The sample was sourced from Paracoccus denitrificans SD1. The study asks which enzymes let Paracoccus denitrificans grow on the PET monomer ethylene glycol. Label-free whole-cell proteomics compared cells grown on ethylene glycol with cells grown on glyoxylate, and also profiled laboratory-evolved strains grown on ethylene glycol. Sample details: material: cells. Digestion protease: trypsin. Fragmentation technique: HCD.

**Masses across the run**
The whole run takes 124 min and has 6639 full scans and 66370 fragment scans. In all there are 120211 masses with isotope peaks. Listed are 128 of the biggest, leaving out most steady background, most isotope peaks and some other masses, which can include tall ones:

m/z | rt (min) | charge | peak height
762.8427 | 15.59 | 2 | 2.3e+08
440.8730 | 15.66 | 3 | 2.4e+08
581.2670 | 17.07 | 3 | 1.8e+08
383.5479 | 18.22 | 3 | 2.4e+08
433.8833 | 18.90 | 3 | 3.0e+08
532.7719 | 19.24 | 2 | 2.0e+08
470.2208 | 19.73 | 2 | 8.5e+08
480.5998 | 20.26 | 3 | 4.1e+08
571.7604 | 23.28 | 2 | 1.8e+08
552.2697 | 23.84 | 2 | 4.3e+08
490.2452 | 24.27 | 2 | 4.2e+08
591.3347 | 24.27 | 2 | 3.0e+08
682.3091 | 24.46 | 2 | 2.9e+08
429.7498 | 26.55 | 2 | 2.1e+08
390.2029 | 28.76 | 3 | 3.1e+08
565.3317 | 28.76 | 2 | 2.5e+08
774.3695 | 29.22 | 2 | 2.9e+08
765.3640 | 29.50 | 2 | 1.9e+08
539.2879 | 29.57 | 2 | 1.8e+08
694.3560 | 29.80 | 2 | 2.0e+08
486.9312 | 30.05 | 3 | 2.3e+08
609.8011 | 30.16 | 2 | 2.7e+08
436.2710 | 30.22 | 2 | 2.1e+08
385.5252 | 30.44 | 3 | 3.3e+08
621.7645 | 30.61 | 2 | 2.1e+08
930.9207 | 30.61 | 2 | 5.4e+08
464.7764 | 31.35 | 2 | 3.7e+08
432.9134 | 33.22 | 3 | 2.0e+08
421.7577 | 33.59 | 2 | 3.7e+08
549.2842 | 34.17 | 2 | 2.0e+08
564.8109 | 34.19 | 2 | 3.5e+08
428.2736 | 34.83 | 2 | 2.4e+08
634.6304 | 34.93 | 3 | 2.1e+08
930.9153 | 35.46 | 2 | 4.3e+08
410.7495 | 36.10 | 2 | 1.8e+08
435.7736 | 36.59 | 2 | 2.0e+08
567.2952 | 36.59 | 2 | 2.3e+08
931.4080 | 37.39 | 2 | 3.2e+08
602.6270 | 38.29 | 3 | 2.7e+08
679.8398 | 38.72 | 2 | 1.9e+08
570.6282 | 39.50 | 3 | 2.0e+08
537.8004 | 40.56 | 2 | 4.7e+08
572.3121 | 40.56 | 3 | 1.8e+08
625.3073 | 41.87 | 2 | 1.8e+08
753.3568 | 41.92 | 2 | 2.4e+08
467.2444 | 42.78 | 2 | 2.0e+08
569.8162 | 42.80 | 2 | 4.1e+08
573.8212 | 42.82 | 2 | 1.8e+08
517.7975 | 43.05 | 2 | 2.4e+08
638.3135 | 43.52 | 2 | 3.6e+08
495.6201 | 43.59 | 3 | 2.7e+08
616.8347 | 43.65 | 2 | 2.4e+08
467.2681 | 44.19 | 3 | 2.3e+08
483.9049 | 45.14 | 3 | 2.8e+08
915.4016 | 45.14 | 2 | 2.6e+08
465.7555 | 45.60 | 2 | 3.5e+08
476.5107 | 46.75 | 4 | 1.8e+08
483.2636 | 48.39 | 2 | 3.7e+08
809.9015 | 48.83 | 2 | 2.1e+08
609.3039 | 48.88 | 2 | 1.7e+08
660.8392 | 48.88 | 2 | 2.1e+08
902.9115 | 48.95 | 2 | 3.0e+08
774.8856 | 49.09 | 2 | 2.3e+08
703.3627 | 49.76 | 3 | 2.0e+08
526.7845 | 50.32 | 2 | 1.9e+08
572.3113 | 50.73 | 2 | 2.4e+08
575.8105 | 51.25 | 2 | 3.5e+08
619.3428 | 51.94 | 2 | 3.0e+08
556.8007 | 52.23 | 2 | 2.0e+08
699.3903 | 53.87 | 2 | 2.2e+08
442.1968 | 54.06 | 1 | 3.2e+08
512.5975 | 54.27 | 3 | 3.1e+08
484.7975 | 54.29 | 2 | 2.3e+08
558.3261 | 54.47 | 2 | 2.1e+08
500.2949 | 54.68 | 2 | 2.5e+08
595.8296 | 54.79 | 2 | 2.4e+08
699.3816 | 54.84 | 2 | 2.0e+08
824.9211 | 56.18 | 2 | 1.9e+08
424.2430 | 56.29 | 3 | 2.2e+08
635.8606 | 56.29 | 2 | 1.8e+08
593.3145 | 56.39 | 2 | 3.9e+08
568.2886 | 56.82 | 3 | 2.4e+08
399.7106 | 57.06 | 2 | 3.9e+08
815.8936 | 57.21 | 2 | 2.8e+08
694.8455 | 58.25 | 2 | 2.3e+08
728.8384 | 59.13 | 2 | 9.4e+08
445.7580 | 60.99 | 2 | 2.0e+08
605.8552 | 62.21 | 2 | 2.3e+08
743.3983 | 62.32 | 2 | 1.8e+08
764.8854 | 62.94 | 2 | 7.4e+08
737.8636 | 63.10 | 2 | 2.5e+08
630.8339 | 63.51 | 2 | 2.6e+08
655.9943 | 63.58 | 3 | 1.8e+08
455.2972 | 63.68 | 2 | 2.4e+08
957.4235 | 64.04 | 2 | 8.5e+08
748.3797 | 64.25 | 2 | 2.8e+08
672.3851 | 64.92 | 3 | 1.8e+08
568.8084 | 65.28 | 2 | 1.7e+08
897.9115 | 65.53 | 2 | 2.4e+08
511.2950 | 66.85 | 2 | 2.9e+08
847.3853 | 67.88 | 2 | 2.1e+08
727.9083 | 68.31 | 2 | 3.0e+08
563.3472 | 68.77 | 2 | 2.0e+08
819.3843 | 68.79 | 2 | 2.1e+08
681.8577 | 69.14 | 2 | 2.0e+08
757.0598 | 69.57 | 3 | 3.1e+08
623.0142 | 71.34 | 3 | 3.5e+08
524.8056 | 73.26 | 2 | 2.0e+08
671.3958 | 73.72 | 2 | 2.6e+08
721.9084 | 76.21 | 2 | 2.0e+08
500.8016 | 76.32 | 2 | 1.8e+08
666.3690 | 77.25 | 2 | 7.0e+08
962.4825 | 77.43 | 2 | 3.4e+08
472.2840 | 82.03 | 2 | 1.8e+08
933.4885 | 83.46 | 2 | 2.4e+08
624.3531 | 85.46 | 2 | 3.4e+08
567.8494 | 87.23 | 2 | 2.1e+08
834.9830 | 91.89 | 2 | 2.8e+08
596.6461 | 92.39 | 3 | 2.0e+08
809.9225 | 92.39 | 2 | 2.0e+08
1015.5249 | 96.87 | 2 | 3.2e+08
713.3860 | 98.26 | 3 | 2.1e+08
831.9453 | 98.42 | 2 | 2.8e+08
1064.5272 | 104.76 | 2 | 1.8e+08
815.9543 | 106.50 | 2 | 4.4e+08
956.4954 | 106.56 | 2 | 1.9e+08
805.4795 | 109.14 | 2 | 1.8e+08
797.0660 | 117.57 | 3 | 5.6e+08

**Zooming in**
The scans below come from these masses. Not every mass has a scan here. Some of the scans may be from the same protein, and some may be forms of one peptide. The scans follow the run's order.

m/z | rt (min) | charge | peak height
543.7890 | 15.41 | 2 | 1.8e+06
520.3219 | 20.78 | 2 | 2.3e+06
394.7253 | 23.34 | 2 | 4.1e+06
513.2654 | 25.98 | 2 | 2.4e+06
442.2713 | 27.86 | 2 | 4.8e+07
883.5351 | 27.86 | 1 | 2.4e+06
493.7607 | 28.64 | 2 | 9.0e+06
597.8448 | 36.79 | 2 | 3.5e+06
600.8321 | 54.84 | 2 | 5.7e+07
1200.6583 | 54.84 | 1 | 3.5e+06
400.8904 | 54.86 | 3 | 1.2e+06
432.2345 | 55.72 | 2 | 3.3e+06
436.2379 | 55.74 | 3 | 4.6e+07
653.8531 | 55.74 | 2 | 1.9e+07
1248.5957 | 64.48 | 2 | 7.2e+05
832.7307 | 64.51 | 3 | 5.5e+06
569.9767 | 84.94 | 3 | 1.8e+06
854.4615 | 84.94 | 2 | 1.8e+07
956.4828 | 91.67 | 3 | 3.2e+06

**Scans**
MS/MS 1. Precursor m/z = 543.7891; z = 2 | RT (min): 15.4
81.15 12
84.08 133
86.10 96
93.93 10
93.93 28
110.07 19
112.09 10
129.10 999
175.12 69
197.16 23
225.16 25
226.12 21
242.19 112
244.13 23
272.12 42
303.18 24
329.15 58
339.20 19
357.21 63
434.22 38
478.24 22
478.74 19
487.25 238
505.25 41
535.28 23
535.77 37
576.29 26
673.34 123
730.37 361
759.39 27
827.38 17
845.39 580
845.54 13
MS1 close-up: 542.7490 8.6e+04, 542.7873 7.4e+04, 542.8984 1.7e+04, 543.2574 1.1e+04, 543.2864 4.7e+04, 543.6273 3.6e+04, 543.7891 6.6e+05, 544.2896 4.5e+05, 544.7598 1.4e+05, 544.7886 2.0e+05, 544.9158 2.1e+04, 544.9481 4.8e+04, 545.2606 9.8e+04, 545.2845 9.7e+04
Best hit: LKDGPAAMGAR - 0.99
From: Amidohydrolase (Pden_3916, A1B8Y8)
Peak assignments: {"175.12": "y1", "303.18": "y3", "434.22": "y4", "505.25": "y5", "576.29": "y6", "673.34": "y7", "730.37": "y8", "845.39": "y9", "487.25": "y10^2", "242.19": "b2", "357.21": "b3", "827.38": "y9-18", "478.24": "y10-18^2", "478.74": "y10-17^2", "225.16": "b2-17", "339.20": "b3-18", "226.12": "internal GPA", "244.13": "internal KD", "84.08": "K-17 immonium", "86.10": "L/I immonium", "112.09": "R-17 immonium"}

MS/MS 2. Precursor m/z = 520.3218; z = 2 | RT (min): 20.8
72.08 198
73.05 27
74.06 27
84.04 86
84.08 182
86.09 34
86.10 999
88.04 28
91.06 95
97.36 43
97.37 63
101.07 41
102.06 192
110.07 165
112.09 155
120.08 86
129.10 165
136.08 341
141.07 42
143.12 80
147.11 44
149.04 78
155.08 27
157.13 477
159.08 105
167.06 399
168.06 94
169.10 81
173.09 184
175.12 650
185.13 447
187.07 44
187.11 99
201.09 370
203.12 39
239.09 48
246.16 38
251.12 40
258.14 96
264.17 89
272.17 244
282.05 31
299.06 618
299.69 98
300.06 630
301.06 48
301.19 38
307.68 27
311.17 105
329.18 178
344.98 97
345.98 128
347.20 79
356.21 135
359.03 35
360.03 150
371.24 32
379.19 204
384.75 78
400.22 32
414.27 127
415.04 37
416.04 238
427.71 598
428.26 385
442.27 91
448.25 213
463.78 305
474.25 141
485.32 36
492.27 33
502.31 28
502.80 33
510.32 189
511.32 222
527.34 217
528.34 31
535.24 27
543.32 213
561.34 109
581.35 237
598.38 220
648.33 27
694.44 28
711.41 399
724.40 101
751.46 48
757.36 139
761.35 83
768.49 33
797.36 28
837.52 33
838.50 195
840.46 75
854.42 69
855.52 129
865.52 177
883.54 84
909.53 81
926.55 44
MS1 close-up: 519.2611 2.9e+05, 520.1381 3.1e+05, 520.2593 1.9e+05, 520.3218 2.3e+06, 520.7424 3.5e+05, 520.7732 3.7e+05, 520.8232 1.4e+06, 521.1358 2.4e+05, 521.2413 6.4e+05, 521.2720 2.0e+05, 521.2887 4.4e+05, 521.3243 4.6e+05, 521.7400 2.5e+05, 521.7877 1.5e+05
Best hit: LASGIAPVRR - 0.99
From: Amidohydrolase (Pden_3916, A1B8Y8)
Peak assignments: {"175.12": "y1", "527.34": "y4", "598.38": "y5", "299.69": "y5^2", "768.49": "y7", "384.75": "y7^2", "855.52": "y8", "428.26": "y8^2", "926.55": "y9", "463.78": "y9^2", "185.13": "b2", "272.17": "b3", "329.18": "b4", "442.27": "b5", "865.52": "b9", "510.32": "y4-17", "581.35": "y5-17", "694.44": "y6-17", "751.46": "y7-17", "838.50": "y8-17", "909.53": "y9-17", "311.17": "b4-18", "157.13": "a2", "301.19": "a4", "414.27": "a5", "511.32": "precursor-18^2", "141.07": "internal AS-18", "159.08": "internal AS", "169.10": "internal AP", "258.14": "internal SGI", "72.08": "V immonium", "86.10": "L/I immonium", "112.09": "R-17 immonium"}

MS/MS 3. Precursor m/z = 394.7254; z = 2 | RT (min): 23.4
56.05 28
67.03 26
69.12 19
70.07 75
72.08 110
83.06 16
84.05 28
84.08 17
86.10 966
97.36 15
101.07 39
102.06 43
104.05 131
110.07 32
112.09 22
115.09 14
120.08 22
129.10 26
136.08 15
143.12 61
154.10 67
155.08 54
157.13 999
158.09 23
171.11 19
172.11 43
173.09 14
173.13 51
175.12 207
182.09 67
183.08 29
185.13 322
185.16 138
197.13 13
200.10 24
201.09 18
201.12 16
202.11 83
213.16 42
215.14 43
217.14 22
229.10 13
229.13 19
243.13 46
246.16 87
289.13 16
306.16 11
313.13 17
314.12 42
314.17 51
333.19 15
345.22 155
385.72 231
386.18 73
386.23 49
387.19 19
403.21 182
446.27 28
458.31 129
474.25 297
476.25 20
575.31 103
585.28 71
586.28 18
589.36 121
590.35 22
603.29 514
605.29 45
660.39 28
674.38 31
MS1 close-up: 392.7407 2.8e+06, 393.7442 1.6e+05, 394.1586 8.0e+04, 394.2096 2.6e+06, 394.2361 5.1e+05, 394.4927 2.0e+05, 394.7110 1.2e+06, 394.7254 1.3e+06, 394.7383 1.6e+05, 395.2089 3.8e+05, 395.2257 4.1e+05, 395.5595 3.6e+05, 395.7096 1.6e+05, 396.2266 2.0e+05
Best hit: QAMLVAR - 0.99
From: Amidohydrolase (Pden_3916, A1B8Y8)
Peak assignments: {"175.12": "y1", "246.16": "y2", "345.22": "y3", "458.31": "y4", "660.39": "y6", "200.10": "b2", "158.09": "y1-17", "229.13": "y2-17", "182.09": "b2-18", "183.08": "b2-17", "313.13": "b3-18", "314.12": "b3-17", "101.07": "a1", "172.11": "a2", "385.72": "precursor-18^2", "72.08": "V immonium", "84.05": "Q-17 immonium", "86.10": "L/I immonium", "104.05": "M immonium", "112.09": "R-17 immonium"}
Probably co-isolated: ALEAPMR, charge 2, m/z 394.21; its peaks: b2 185.13, y2 306.16, b3 314.17, y3 403.21, y4 474.25, y5 603.29

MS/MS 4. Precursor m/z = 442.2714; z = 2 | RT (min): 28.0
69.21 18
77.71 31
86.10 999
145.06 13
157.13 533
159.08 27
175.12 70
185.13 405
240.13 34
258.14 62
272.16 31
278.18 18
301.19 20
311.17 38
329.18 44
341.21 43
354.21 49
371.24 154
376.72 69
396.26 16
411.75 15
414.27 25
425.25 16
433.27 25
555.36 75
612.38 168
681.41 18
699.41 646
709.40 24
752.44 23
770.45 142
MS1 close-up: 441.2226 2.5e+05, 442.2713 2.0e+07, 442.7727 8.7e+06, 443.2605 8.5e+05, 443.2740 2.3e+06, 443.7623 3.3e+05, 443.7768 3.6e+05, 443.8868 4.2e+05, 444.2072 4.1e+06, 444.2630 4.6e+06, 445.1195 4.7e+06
Relative to scan 2, the neutral mass is about 156.10 Da lighter. Shared peaks include scan 2's b2, b3, b4 and y1. Moved by the same mass: scan 2's y4 to 371.24 (y3 here), y7 to 612.38 (y6 here), y8 to 699.41 (y7 here), y9 to 770.45 (y8 here).
Best hit: LASGIAPVR - 0.99
From: Amidohydrolase (Pden_3916, A1B8Y8)
Peak assignments: {"175.12": "y1", "371.24": "y3", "555.36": "y5", "278.18": "y5^2", "612.38": "y6", "699.41": "y7", "770.45": "y8", "185.13": "b2", "272.16": "b3", "329.18": "b4", "354.21": "y3-17", "425.25": "y4-17", "681.41": "y7-18", "341.21": "y7-18^2", "752.44": "y8-18", "376.72": "y8-18^2", "311.17": "b4-18", "157.13": "a2", "301.19": "a4", "433.27": "precursor-18^2", "145.06": "internal SG", "159.08": "internal AS", "240.13": "internal SGI-18", "258.14": "internal SGI", "86.10": "L/I immonium"}

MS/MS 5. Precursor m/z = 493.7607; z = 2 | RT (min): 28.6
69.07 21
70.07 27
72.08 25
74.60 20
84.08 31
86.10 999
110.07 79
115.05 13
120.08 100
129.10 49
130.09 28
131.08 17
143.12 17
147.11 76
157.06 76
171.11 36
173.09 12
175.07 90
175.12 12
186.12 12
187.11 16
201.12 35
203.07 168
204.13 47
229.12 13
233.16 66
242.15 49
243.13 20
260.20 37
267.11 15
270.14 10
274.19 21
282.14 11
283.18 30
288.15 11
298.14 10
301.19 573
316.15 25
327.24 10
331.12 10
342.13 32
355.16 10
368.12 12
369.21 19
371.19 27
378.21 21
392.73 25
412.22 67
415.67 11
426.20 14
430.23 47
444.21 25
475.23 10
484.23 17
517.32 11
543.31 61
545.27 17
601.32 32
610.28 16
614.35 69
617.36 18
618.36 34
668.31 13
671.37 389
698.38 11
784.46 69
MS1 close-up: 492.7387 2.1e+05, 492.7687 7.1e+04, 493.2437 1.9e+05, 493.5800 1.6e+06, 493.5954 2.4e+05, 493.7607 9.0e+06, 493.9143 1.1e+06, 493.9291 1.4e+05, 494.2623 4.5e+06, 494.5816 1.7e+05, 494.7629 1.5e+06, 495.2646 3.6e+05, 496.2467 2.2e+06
Best hit: SDIGALEPGK - 0.99
From: Amidohydrolase (Pden_3916, A1B8Y8)
Peak assignments: {"147.11": "y1", "204.13": "y2", "301.19": "y3", "430.23": "y4", "543.31": "y5", "614.35": "y6", "671.37": "y7", "784.46": "y8", "392.73": "y8^2", "203.07": "b2", "316.15": "b3", "444.21": "b5", "129.10": "y1-18", "130.09": "y1-17", "186.12": "y2-18", "187.11": "y2-17", "283.18": "y3-18", "412.22": "y4-18", "298.14": "b3-18", "355.16": "b4-18", "426.20": "b5-18", "175.07": "a2", "288.15": "a3", "143.12": "internal IG-28", "171.11": "internal IG", "201.12": "internal DI-28", "229.12": "internal DI", "242.15": "internal IGA", "243.13": "internal LE", "371.19": "internal GALE", "70.07": "P immonium", "84.08": "K-17 immonium", "86.10": "L/I immonium"}

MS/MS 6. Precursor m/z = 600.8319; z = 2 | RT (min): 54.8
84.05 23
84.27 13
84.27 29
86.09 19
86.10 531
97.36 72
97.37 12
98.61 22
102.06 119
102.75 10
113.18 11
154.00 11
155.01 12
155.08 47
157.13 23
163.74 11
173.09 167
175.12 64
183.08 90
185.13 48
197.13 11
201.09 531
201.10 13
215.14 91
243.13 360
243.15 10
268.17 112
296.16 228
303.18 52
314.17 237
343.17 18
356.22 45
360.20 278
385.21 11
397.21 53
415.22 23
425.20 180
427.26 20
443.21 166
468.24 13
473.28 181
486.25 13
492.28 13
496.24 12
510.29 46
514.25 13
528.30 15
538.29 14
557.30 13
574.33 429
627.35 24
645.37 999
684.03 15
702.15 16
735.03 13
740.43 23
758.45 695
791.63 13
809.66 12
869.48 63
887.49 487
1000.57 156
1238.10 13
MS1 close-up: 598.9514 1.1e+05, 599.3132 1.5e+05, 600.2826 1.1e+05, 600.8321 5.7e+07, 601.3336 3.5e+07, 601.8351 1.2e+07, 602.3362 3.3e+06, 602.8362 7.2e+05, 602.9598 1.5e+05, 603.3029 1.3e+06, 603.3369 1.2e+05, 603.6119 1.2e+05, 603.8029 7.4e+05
Best hit: EALEIATLGGAR - 0.99
From: Amidohydrolase (Pden_3916, A1B8Y8)
Peak assignments: {"175.12": "y1", "303.18": "y3", "360.20": "y4", "473.28": "y5", "574.33": "y6", "645.37": "y7", "758.45": "y8", "887.49": "y9", "1000.57": "y10", "201.09": "b2", "314.17": "b3", "443.21": "b4", "343.17": "y4-17", "557.30": "y6-17", "869.48": "y9-18", "492.28": "y10-17^2", "183.08": "b2-18", "296.16": "b3-18", "425.20": "b4-18", "538.29": "b5-18", "102.06": "a1", "173.09": "a2", "415.22": "a4", "157.13": "internal AL-28", "185.13": "internal AL", "197.13": "internal TL-18", "215.14": "internal TL", "243.13": "internal LE", "356.22": "internal LEI", "427.26": "internal ALEI", "84.05": "E-18 immonium", "86.10": "L/I immonium"}

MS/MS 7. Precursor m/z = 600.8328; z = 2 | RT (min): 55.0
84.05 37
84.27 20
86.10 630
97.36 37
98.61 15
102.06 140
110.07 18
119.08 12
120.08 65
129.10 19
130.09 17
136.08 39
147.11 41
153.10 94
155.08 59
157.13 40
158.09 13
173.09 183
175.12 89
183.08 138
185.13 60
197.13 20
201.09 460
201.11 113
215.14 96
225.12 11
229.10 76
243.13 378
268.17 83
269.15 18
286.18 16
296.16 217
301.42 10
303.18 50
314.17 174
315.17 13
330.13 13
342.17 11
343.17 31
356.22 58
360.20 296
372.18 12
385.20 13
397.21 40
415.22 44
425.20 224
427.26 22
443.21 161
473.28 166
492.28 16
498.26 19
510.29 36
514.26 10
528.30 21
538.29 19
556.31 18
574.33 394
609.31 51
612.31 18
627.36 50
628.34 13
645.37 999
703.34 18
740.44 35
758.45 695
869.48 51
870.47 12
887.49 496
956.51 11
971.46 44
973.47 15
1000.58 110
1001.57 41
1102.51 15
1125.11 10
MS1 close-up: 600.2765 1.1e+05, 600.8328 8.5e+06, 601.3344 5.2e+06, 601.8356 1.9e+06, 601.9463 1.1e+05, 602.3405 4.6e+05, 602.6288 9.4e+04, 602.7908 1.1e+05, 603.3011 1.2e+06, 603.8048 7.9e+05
The same precursor as scan 6 and at about the same time. Recurring here: scan 6's y3, y4, y5, y6, y7, y8, y9 and y10.
Best hit: EALEIATLGGAR - 0.99
From: Amidohydrolase (Pden_3916, A1B8Y8)
Peak assignments: {"175.12": "y1", "303.18": "y3", "360.20": "y4", "473.28": "y5", "574.33": "y6", "645.37": "y7", "758.45": "y8", "887.49": "y9", "1000.58": "y10", "201.09": "b2", "314.17": "b3", "443.21": "b4", "158.09": "y1-17", "343.17": "y4-17", "627.36": "y7-18", "628.34": "y7-17", "740.44": "y8-18", "869.48": "y9-18", "870.47": "y9-17", "492.28": "y10-17^2", "183.08": "b2-18", "296.16": "b3-18", "425.20": "b4-18", "538.29": "b5-18", "102.06": "a1", "173.09": "a2", "286.18": "a3", "415.22": "a4", "157.13": "internal AL-28", "185.13": "internal AL", "197.13": "internal TL-18", "215.14": "internal TL", "225.12": "internal LE-18", "243.13": "internal LE", "356.22": "internal LEI", "427.26": "internal ALEI", "84.05": "E-18 immonium", "86.10": "L/I immonium"}

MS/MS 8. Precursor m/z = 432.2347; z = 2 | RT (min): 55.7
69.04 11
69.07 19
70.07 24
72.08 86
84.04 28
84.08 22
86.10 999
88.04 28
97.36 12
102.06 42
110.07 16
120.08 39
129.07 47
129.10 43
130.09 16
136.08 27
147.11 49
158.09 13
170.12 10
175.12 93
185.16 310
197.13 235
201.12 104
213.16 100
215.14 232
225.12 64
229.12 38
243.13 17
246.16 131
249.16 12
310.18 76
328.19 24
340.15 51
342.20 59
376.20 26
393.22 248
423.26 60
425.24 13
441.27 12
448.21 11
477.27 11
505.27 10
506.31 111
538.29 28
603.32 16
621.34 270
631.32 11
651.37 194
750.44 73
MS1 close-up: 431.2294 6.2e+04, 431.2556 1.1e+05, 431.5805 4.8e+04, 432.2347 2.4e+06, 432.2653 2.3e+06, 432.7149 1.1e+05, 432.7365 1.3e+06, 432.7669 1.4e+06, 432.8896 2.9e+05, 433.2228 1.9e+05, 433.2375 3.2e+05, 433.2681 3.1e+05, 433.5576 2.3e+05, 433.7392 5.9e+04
Best hit: EIDLFAR - 0.99
From: Amidohydrolase (Pden_3916, A1B8Y8)
Peak assignments: {"175.12": "y1", "246.16": "y2", "393.22": "y3", "506.31": "y4", "621.34": "y5", "243.13": "b2", "158.09": "y1-17", "376.20": "y3-17", "603.32": "y5-18", "225.12": "b2-18", "340.15": "b3-18", "102.06": "a1", "215.14": "a2", "201.12": "internal ID-28", "229.12": "internal ID", "342.20": "internal IDL", "84.04": "E-18 immonium", "86.10": "L/I immonium", "88.04": "D immonium", "120.08": "F immonium"}
Probably co-isolated: IVLDLYK, charge 2, m/z 432.27; its peaks: y1 147.11, b2 213.16, y2 310.18, y3 423.26, b4 441.27, y4 538.29, y5 651.37, y6 750.44

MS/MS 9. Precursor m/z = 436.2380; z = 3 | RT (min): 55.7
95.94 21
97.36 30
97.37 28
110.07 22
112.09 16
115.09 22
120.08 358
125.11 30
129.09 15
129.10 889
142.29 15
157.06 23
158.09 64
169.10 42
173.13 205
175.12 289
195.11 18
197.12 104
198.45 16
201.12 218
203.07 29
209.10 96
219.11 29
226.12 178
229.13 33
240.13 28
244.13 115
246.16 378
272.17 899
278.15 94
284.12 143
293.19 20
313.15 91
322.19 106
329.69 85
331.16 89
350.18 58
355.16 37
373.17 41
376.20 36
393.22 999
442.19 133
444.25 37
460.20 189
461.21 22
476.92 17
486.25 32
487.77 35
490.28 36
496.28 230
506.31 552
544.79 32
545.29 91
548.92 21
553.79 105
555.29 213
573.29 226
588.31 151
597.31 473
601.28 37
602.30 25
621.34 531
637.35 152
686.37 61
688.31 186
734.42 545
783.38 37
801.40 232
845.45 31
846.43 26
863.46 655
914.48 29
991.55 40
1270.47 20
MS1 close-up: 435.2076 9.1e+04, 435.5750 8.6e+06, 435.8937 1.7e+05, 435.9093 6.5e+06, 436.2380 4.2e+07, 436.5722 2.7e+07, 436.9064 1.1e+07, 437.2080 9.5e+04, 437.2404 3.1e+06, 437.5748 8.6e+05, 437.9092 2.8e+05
Relative to scan 8, this peptide measures about 443.24 Da heavier. The peaks in common include that scan's y1, y2, y3, y4 and y5. Moved by the same mass: scan 8's b2 to 686.37 (b6 here).
Best hit: LSDKEIDLFAR - 0.99
From: Amidohydrolase (Pden_3916, A1B8Y8)
Peak assignments: {"175.12": "y1", "246.16": "y2", "393.22": "y3", "197.12": "y3^2", "506.31": "y4", "621.34": "y5", "734.42": "y6", "863.46": "y7", "991.55": "y8", "496.28": "y8^2", "553.79": "y9^2", "597.31": "y10^2", "201.12": "b2", "444.25": "b4", "573.29": "b5", "686.37": "b6", "801.40": "b7", "914.48": "b8", "158.09": "y1-17", "229.13": "y2-17", "376.20": "y3-17", "845.45": "y7-18", "487.77": "y8-17^2", "544.79": "y9-18^2", "588.31": "y10-18^2", "173.13": "a2", "545.29": "a5", "203.07": "internal SD", "219.11": "internal FA", "244.13": "internal DK", "313.15": "internal SDK-18", "331.16": "internal SDK", "355.16": "internal DKE-18", "373.17": "internal DKE", "460.20": "internal SDKE", "486.25": "internal DKEI", "112.09": "R-17 immonium", "120.08": "F immonium"}

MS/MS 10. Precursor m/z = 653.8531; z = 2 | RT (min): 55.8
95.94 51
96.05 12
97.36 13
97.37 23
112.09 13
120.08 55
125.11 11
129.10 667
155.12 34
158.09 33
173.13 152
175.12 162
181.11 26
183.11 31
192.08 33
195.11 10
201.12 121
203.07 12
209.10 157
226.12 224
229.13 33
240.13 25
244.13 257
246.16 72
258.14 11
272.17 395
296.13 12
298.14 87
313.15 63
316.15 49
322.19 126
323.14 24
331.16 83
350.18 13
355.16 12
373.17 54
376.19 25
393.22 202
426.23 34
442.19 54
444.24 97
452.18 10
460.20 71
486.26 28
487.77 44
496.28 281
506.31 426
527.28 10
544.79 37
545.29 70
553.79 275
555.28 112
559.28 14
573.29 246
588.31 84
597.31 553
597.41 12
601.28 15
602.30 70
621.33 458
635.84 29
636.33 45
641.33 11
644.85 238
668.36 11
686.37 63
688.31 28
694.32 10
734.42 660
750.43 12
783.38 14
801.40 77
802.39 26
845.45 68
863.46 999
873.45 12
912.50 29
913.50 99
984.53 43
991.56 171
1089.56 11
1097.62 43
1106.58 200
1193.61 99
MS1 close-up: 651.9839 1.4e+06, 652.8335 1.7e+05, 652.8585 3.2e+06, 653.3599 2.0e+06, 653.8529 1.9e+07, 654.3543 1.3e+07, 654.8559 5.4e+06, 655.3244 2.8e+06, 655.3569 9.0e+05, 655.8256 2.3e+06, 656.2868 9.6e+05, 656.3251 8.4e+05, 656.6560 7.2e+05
Same neutral mass as scan 9, at another charge and at about the same time. The peaks in common include that scan's y4, y5, y6, y7, y8, y8^2, y9^2 and y10^2.
Best hit: LSDKEIDLFAR - 0.99
From: Amidohydrolase (Pden_3916, A1B8Y8)
Peak assignments: {"175.12": "y1", "246.16": "y2", "393.22": "y3", "506.31": "y4", "621.33": "y5", "734.42": "y6", "863.46": "y7", "991.56": "y8", "496.28": "y8^2", "1106.58": "y9", "553.79": "y9^2", "1193.61": "y10", "597.31": "y10^2", "201.12": "b2", "316.15": "b3", "444.24": "b4", "573.29": "b5", "686.37": "b6", "801.40": "b7", "158.09": "y1-17", "229.13": "y2-17", "376.19": "y3-17", "845.45": "y7-18", "487.77": "y8-17^2", "1089.56": "y9-17", "544.79": "y9-18^2", "588.31": "y10-18^2", "183.11": "b2-18", "298.14": "b3-18", "426.23": "b4-18", "555.28": "b5-18", "668.36": "b6-18", "783.38": "b7-18", "173.13": "a2", "545.29": "a5", "644.85": "precursor-18^2", "203.07": "internal SD", "240.13": "internal KE-18", "244.13": "internal DK", "258.14": "internal KE", "313.15": "internal SDK-18", "331.16": "internal SDK", "355.16": "internal DKE-18", "373.17": "internal DKE", "460.20": "internal SDKE", "486.26": "internal DKEI", "112.09": "R-17 immonium", "120.08": "F immonium"}

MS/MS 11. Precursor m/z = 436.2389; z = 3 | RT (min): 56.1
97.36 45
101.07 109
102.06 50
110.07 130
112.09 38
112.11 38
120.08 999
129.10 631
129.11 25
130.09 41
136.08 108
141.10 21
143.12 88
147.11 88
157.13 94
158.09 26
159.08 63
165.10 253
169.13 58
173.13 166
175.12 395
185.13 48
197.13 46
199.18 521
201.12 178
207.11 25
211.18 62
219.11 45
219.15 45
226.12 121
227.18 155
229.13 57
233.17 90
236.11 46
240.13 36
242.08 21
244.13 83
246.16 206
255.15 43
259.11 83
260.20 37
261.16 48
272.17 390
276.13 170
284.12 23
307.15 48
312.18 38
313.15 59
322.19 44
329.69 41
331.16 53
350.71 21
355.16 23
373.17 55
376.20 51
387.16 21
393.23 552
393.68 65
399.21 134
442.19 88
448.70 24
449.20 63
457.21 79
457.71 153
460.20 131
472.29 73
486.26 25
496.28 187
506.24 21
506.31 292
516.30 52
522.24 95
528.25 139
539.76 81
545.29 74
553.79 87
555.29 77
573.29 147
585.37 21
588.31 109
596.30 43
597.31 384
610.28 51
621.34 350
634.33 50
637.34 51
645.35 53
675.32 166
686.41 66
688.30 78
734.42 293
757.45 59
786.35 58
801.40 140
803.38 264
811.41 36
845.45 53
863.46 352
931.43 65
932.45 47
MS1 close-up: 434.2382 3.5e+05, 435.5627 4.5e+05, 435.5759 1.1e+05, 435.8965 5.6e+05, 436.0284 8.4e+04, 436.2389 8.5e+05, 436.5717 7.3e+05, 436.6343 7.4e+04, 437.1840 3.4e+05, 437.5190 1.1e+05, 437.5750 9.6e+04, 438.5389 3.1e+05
The same precursor as scan 9 and at about the same time. Recurring here: scan 9's y3, y4, y5, y6, y7, y8^2, y9^2 and y10^2.
Best hit: LSDKEIDLFAR - 0.99
From: Amidohydrolase (Pden_3916, A1B8Y8)
Peak assignments: {"175.12": "y1", "246.16": "y2", "393.23": "y3", "506.31": "y4", "621.34": "y5", "734.42": "y6", "863.46": "y7", "496.28": "y8^2", "553.79": "y9^2", "597.31": "y10^2", "201.12": "b2", "573.29": "b5", "801.40": "b7", "158.09": "y1-17", "229.13": "y2-17", "376.20": "y3-17", "845.45": "y7-18", "588.31": "y10-18^2", "173.13": "a2", "545.29": "a5", "219.11": "internal FA", "233.17": "internal LF-28", "244.13": "internal DK", "261.16": "internal LF", "313.15": "internal SDK-18", "331.16": "internal SDK", "355.16": "internal DKE-18", "373.17": "internal DKE", "460.20": "internal SDKE", "486.26": "internal DKEI", "102.06": "E immonium", "112.09": "R-17 immonium", "120.08": "F immonium", "129.11": "R immonium"}

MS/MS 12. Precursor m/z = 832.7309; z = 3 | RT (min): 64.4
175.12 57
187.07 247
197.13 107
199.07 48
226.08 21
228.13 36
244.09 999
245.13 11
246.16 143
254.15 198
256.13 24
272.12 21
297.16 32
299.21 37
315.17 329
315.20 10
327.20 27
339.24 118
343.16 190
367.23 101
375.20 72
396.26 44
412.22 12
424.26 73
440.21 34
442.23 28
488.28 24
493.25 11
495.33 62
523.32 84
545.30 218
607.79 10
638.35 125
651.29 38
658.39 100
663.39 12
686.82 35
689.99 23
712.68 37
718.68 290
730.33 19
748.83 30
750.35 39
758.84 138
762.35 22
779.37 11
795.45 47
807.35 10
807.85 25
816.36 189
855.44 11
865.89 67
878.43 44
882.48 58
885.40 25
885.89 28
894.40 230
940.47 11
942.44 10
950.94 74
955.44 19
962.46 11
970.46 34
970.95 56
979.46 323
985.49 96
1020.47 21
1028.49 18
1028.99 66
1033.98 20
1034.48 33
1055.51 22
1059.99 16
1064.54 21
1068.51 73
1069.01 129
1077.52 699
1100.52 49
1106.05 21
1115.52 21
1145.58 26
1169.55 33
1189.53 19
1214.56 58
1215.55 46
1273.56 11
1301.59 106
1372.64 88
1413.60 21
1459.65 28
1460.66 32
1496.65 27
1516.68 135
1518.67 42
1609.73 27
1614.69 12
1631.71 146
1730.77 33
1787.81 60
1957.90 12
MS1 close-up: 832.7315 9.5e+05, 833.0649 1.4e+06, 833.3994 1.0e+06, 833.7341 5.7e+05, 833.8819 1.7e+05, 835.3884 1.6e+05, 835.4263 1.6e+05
Best hit: DAGVPVGLGVDGSASNDCSHLGLEAR - 0.90
From: Amidohydrolase (Pden_3916, A1B8Y8)
Peak assignments: {"175.12": "y1", "246.16": "y2", "375.20": "y3", "488.28": "y4", "545.30": "y5", "658.39": "y6", "795.45": "y7", "882.48": "y8", "985.49": "y9", "1100.52": "y10", "1214.56": "y11", "607.79": "y11^2", "1301.59": "y12", "651.29": "y12^2", "1372.64": "y13", "686.82": "y13^2", "1459.65": "y14", "730.33": "y14^2", "1516.68": "y15", "758.84": "y15^2", "1631.71": "y16", "816.36": "y16^2", "1730.77": "y17", "865.89": "y17^2", "1787.81": "y18", "894.40": "y18^2", "950.94": "y19^2", "1957.90": "y20", "979.46": "y20^2", "1028.99": "y21^2", "1077.52": "y22^2", "187.07": "b2", "244.09": "b3", "343.16": "b4", "440.21": "b5", "1614.69": "b18", "807.35": "y16-18^2", "885.40": "y18-18^2", "885.89": "y18-17^2", "942.44": "y19-17^2", "970.46": "y20-18^2", "970.95": "y20-17^2", "1020.47": "y21-17^2", "1068.51": "y22-18^2", "1069.01": "y22-17^2", "226.08": "b3-18", "315.17": "a4", "412.22": "a5", "197.13": "internal VP", "228.13": "internal AGV", "254.15": "internal GVP", "272.12": "internal GVD", "327.20": "internal VGLG", "367.23": "internal PVGL", "424.26": "internal PVGLG", "523.32": "internal PVGLGV", "1460.66": "y14 13C"}

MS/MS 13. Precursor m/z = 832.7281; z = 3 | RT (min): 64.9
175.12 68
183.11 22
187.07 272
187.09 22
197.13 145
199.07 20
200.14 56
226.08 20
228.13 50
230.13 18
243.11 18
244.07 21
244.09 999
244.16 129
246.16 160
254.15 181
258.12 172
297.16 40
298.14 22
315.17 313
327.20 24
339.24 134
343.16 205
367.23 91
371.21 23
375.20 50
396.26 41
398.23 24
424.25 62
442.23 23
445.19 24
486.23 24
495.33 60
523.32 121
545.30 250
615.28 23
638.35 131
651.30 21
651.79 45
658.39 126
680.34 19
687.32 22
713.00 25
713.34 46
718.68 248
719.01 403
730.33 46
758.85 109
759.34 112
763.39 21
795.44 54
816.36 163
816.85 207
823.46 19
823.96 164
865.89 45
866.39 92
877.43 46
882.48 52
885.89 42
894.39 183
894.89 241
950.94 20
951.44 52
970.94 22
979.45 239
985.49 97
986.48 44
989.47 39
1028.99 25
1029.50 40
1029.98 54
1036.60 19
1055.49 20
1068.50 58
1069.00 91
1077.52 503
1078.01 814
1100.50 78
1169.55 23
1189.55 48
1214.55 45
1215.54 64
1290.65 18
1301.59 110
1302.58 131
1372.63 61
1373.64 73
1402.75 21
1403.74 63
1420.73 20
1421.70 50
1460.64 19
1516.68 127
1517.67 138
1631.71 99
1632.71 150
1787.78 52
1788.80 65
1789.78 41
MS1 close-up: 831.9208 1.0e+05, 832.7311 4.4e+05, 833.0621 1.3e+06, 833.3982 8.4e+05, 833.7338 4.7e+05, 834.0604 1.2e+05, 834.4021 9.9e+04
Same precursor as scan 12. The peaks in common include scan 12's y16^2, y17^2, y18, y18^2, y19^2, y20^2, y21^2 and y22^2.
Best hit: DAGVPVGLGVDGSASNDCSHLGLEAR - 0.90
From: Amidohydrolase (Pden_3916, A1B8Y8)
Peak assignments: {"175.12": "y1", "246.16": "y2", "375.20": "y3", "545.30": "y5", "658.39": "y6", "795.44": "y7", "398.23": "y7^2", "882.48": "y8", "985.49": "y9", "1100.50": "y10", "1214.55": "y11", "1301.59": "y12", "651.30": "y12^2", "1372.63": "y13", "730.33": "y14^2", "1516.68": "y15", "758.85": "y15^2", "1631.71": "y16", "816.36": "y16^2", "865.89": "y17^2", "1787.78": "y18", "894.39": "y18^2", "950.94": "y19^2", "979.45": "y20^2", "1028.99": "y21^2", "1077.52": "y22^2", "187.07": "b2", "244.09": "b3", "343.16": "b4", "885.89": "y18-17^2", "970.94": "y20-17^2", "1068.50": "y22-18^2", "1069.00": "y22-17^2", "226.08": "b3-18", "315.17": "a4", "197.13": "internal VP", "228.13": "internal AGV", "254.15": "internal GVP", "327.20": "internal VGLG", "367.23": "internal PVGL", "424.25": "internal PVGLG", "523.32": "internal PVGLGV", "816.85": "y16^2 13C", "866.39": "y17^2 13C", "894.89": "y18^2 13C", "1029.50": "y21^2 13C", "1078.01": "y22^2 13C", "1215.54": "y11 13C", "1373.64": "y13 13C", "1517.67": "y15 13C", "1632.71": "y16 13C"}

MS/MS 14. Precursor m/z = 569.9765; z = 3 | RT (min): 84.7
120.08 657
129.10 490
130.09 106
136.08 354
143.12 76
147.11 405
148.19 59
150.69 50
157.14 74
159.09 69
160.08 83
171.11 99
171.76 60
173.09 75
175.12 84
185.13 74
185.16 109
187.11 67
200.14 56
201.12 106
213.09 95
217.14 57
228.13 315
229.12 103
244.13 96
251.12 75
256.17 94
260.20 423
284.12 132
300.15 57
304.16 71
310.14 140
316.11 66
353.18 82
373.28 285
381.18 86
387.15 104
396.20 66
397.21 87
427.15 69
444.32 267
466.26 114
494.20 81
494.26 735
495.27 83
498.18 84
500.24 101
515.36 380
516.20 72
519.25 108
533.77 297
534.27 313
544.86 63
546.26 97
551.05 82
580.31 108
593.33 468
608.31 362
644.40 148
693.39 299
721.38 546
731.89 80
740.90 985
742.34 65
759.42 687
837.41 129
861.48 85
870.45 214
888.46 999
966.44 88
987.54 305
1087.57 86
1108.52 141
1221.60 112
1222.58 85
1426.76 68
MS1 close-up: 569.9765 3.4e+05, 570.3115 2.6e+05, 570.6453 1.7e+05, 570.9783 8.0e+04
Best hit: GGLPPDALVEDEAAILK - 0.99
From: Amidohydrolase (Pden_3916, A1B8Y8)
Peak assignments: {"147.11": "y1", "260.20": "y2", "373.28": "y3", "444.32": "y4", "515.36": "y5", "644.40": "y6", "759.42": "y7", "888.46": "y8", "987.54": "y9", "740.90": "y14^2", "228.13": "b3", "608.31": "b7", "721.38": "b8", "129.10": "y1-18", "130.09": "y1-17", "870.45": "y8-18", "731.89": "y14-18^2", "519.25": "b6-18", "200.14": "a3", "580.31": "a7", "693.39": "a8", "143.12": "internal GL-28", "157.14": "internal AL-28", "171.11": "internal GL", "185.13": "internal AL", "201.12": "internal VE-28", "213.09": "internal PD", "229.12": "internal VE", "256.17": "internal AAI", "284.12": "internal PDA", "300.15": "internal DAL", "310.14": "internal PPD", "316.11": "internal DEA", "381.18": "internal PPDA", "397.21": "internal PDAL", "494.26": "internal PPDAL", "593.33": "internal PPDALV"}

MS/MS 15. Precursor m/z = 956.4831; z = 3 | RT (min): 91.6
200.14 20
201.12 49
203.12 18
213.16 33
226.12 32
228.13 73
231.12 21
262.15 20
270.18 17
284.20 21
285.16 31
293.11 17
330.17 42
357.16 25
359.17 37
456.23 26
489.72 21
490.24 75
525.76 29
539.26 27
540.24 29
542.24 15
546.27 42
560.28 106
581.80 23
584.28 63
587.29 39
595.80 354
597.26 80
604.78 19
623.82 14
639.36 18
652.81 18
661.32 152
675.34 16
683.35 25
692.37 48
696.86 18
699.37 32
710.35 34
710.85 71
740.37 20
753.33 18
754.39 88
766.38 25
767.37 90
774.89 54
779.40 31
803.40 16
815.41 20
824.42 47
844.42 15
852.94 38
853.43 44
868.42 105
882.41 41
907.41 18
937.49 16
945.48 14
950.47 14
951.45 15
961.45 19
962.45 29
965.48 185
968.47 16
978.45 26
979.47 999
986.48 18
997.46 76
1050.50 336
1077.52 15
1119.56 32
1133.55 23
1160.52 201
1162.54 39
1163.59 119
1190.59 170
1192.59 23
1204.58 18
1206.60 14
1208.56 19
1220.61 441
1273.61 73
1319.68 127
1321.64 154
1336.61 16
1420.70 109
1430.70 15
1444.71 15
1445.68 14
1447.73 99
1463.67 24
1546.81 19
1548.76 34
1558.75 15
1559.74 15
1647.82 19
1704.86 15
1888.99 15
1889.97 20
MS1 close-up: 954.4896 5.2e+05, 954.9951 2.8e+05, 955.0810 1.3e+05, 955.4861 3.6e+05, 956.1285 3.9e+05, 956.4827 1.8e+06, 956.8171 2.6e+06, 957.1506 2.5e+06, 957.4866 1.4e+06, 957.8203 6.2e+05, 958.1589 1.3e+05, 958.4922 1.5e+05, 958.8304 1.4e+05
Best hit: LVAAFHDPNPGAMVQVGLAPCSPFSVSR - 0.90
From: Amidohydrolase (Pden_3916, A1B8Y8)
Peak assignments: {"262.15": "y2", "692.37": "y6", "779.40": "y7", "882.41": "y8", "979.47": "y9", "490.24": "y9^2", "1050.50": "y10", "525.76": "y10^2", "1163.59": "y11", "1220.61": "y12", "1319.68": "y13", "1447.73": "y14", "1546.81": "y15", "213.16": "b2", "284.20": "b3", "639.36": "b6", "754.39": "b7", "965.48": "b9", "1119.56": "b11", "560.28": "b11^2", "1190.59": "b12", "595.80": "b12^2", "1321.64": "b13", "661.32": "b13^2", "1420.70": "b14", "710.85": "b14^2", "1548.76": "b15", "774.89": "b15^2", "1647.82": "b16", "824.42": "b16^2", "1704.86": "b17", "852.94": "b17^2", "675.34": "y6-17", "961.45": "y9-18", "962.45": "y9-17", "1430.70": "y14-17", "587.29": "b12-17^2", "652.81": "b13-17^2", "766.38": "b15-17^2", "815.41": "b16-18^2", "844.42": "b17-17^2", "937.49": "a9", "200.14": "internal VQ-28", "203.12": "internal MV-28", "226.12": "internal PGA", "228.13": "internal VQ", "231.12": "internal MV", "270.18": "internal VGL", "285.16": "internal QVG", "357.16": "internal PGAM", "359.17": "internal MVQ", "456.23": "internal PGAMV", "584.28": "internal PGAMVQ", "853.43": "b17^2 13C"}

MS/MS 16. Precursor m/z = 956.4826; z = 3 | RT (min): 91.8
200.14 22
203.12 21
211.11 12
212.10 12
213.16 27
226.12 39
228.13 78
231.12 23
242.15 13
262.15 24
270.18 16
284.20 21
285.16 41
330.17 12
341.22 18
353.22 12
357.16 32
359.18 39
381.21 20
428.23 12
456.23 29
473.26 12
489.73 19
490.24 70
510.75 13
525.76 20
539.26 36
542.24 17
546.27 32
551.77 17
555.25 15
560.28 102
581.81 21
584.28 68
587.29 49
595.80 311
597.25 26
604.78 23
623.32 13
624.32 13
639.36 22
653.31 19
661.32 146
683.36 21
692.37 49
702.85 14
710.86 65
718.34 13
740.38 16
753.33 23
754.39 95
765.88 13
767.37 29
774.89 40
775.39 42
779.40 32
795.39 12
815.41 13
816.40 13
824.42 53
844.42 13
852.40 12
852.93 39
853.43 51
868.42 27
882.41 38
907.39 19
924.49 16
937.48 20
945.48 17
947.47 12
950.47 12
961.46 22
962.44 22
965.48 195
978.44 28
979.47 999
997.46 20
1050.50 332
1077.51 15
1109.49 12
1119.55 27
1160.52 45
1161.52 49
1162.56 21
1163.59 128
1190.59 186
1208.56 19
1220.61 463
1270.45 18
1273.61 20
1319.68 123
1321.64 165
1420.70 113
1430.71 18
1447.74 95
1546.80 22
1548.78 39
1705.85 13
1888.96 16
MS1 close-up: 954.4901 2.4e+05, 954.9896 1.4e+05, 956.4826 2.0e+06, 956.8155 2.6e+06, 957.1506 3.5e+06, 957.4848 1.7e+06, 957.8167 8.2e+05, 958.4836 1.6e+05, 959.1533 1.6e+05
The same precursor as scan 15 and at about the same time. Shared peaks include scan 15's y9^2, y10, y10^2, y11, y12, y13, y14 and y15.
Best hit: LVAAFHDPNPGAMVQVGLAPCSPFSVSR - 0.90
From: Amidohydrolase (Pden_3916, A1B8Y8)
Peak assignments: {"262.15": "y2", "692.37": "y6", "779.40": "y7", "882.41": "y8", "979.47": "y9", "490.24": "y9^2", "1050.50": "y10", "525.76": "y10^2", "1163.59": "y11", "1220.61": "y12", "1319.68": "y13", "1447.74": "y14", "1546.80": "y15", "213.16": "b2", "284.20": "b3", "639.36": "b6", "754.39": "b7", "965.48": "b9", "1119.55": "b11", "560.28": "b11^2", "1190.59": "b12", "595.80": "b12^2", "1321.64": "b13", "661.32": "b13^2", "1420.70": "b14", "710.86": "b14^2", "774.89": "b15^2", "824.42": "b16^2", "852.93": "b17^2", "1888.96": "b19", "961.46": "y9-18", "962.44": "y9-17", "1430.71": "y14-17", "947.47": "b9-18", "551.77": "b11-17^2", "587.29": "b12-17^2", "765.88": "b15-18^2", "815.41": "b16-18^2", "844.42": "b17-17^2", "937.48": "a9", "200.14": "internal VQ-28", "203.12": "internal MV-28", "212.10": "internal PN", "226.12": "internal PGA", "228.13": "internal VQ", "231.12": "internal MV", "242.15": "internal VAA", "270.18": "internal VGL", "285.16": "internal QVG", "341.22": "internal VGLA", "357.16": "internal PGAM", "359.18": "internal MVQ", "456.23": "internal PGAMV", "584.28": "internal PGAMVQ", "775.39": "b15^2 13C", "853.43": "b17^2 13C"}

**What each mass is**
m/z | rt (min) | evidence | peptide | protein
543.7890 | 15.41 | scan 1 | LKDGPAAMGAR | Amidohydrolase (A1B8Y8)
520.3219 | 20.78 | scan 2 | LASGIAPVRR | Amidohydrolase (A1B8Y8)
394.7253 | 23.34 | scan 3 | QAMLVAR | Amidohydrolase (A1B8Y8)
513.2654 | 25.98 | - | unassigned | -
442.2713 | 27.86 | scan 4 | LASGIAPVR | Amidohydrolase (A1B8Y8)
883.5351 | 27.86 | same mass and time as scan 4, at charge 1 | LASGIAPVR | Amidohydrolase (A1B8Y8)
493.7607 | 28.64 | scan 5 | SDIGALEPGK | Amidohydrolase (A1B8Y8)
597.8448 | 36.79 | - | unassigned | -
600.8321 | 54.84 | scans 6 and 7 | EALEIATLGGAR | Amidohydrolase (A1B8Y8)
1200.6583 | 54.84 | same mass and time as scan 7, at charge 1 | EALEIATLGGAR | Amidohydrolase (A1B8Y8)
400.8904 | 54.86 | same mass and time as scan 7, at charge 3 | EALEIATLGGAR | Amidohydrolase (A1B8Y8)
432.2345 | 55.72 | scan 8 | EIDLFAR | Amidohydrolase (A1B8Y8)
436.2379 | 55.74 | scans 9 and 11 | LSDKEIDLFAR | Amidohydrolase (A1B8Y8)
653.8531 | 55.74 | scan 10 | LSDKEIDLFAR | Amidohydrolase (A1B8Y8)
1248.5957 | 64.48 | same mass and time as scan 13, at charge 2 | DAGVPVGLGVDGSASNDCSHLGLEAR | Amidohydrolase (A1B8Y8)
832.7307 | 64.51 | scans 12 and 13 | DAGVPVGLGVDGSASNDCSHLGLEAR | Amidohydrolase (A1B8Y8)
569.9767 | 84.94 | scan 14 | GGLPPDALVEDEAAILK | Amidohydrolase (A1B8Y8)
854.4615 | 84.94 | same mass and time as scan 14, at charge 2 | GGLPPDALVEDEAAILK | Amidohydrolase (A1B8Y8)
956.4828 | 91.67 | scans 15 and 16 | LVAAFHDPNPGAMVQVGLAPCSPFSVSR | Amidohydrolase (A1B8Y8)

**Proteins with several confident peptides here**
- Scans 1, 2, 3, 4, 5, 6, 7, 8, 9, 10, 11, 12, 13, 14, 15 and 16: 11 peptides of Amidohydrolase (Pden_3916, A1B8Y8). These scans cover residues 163-179, 184-211, 272-282, 297-306, 309-364 and 369-378 of its 447 residues.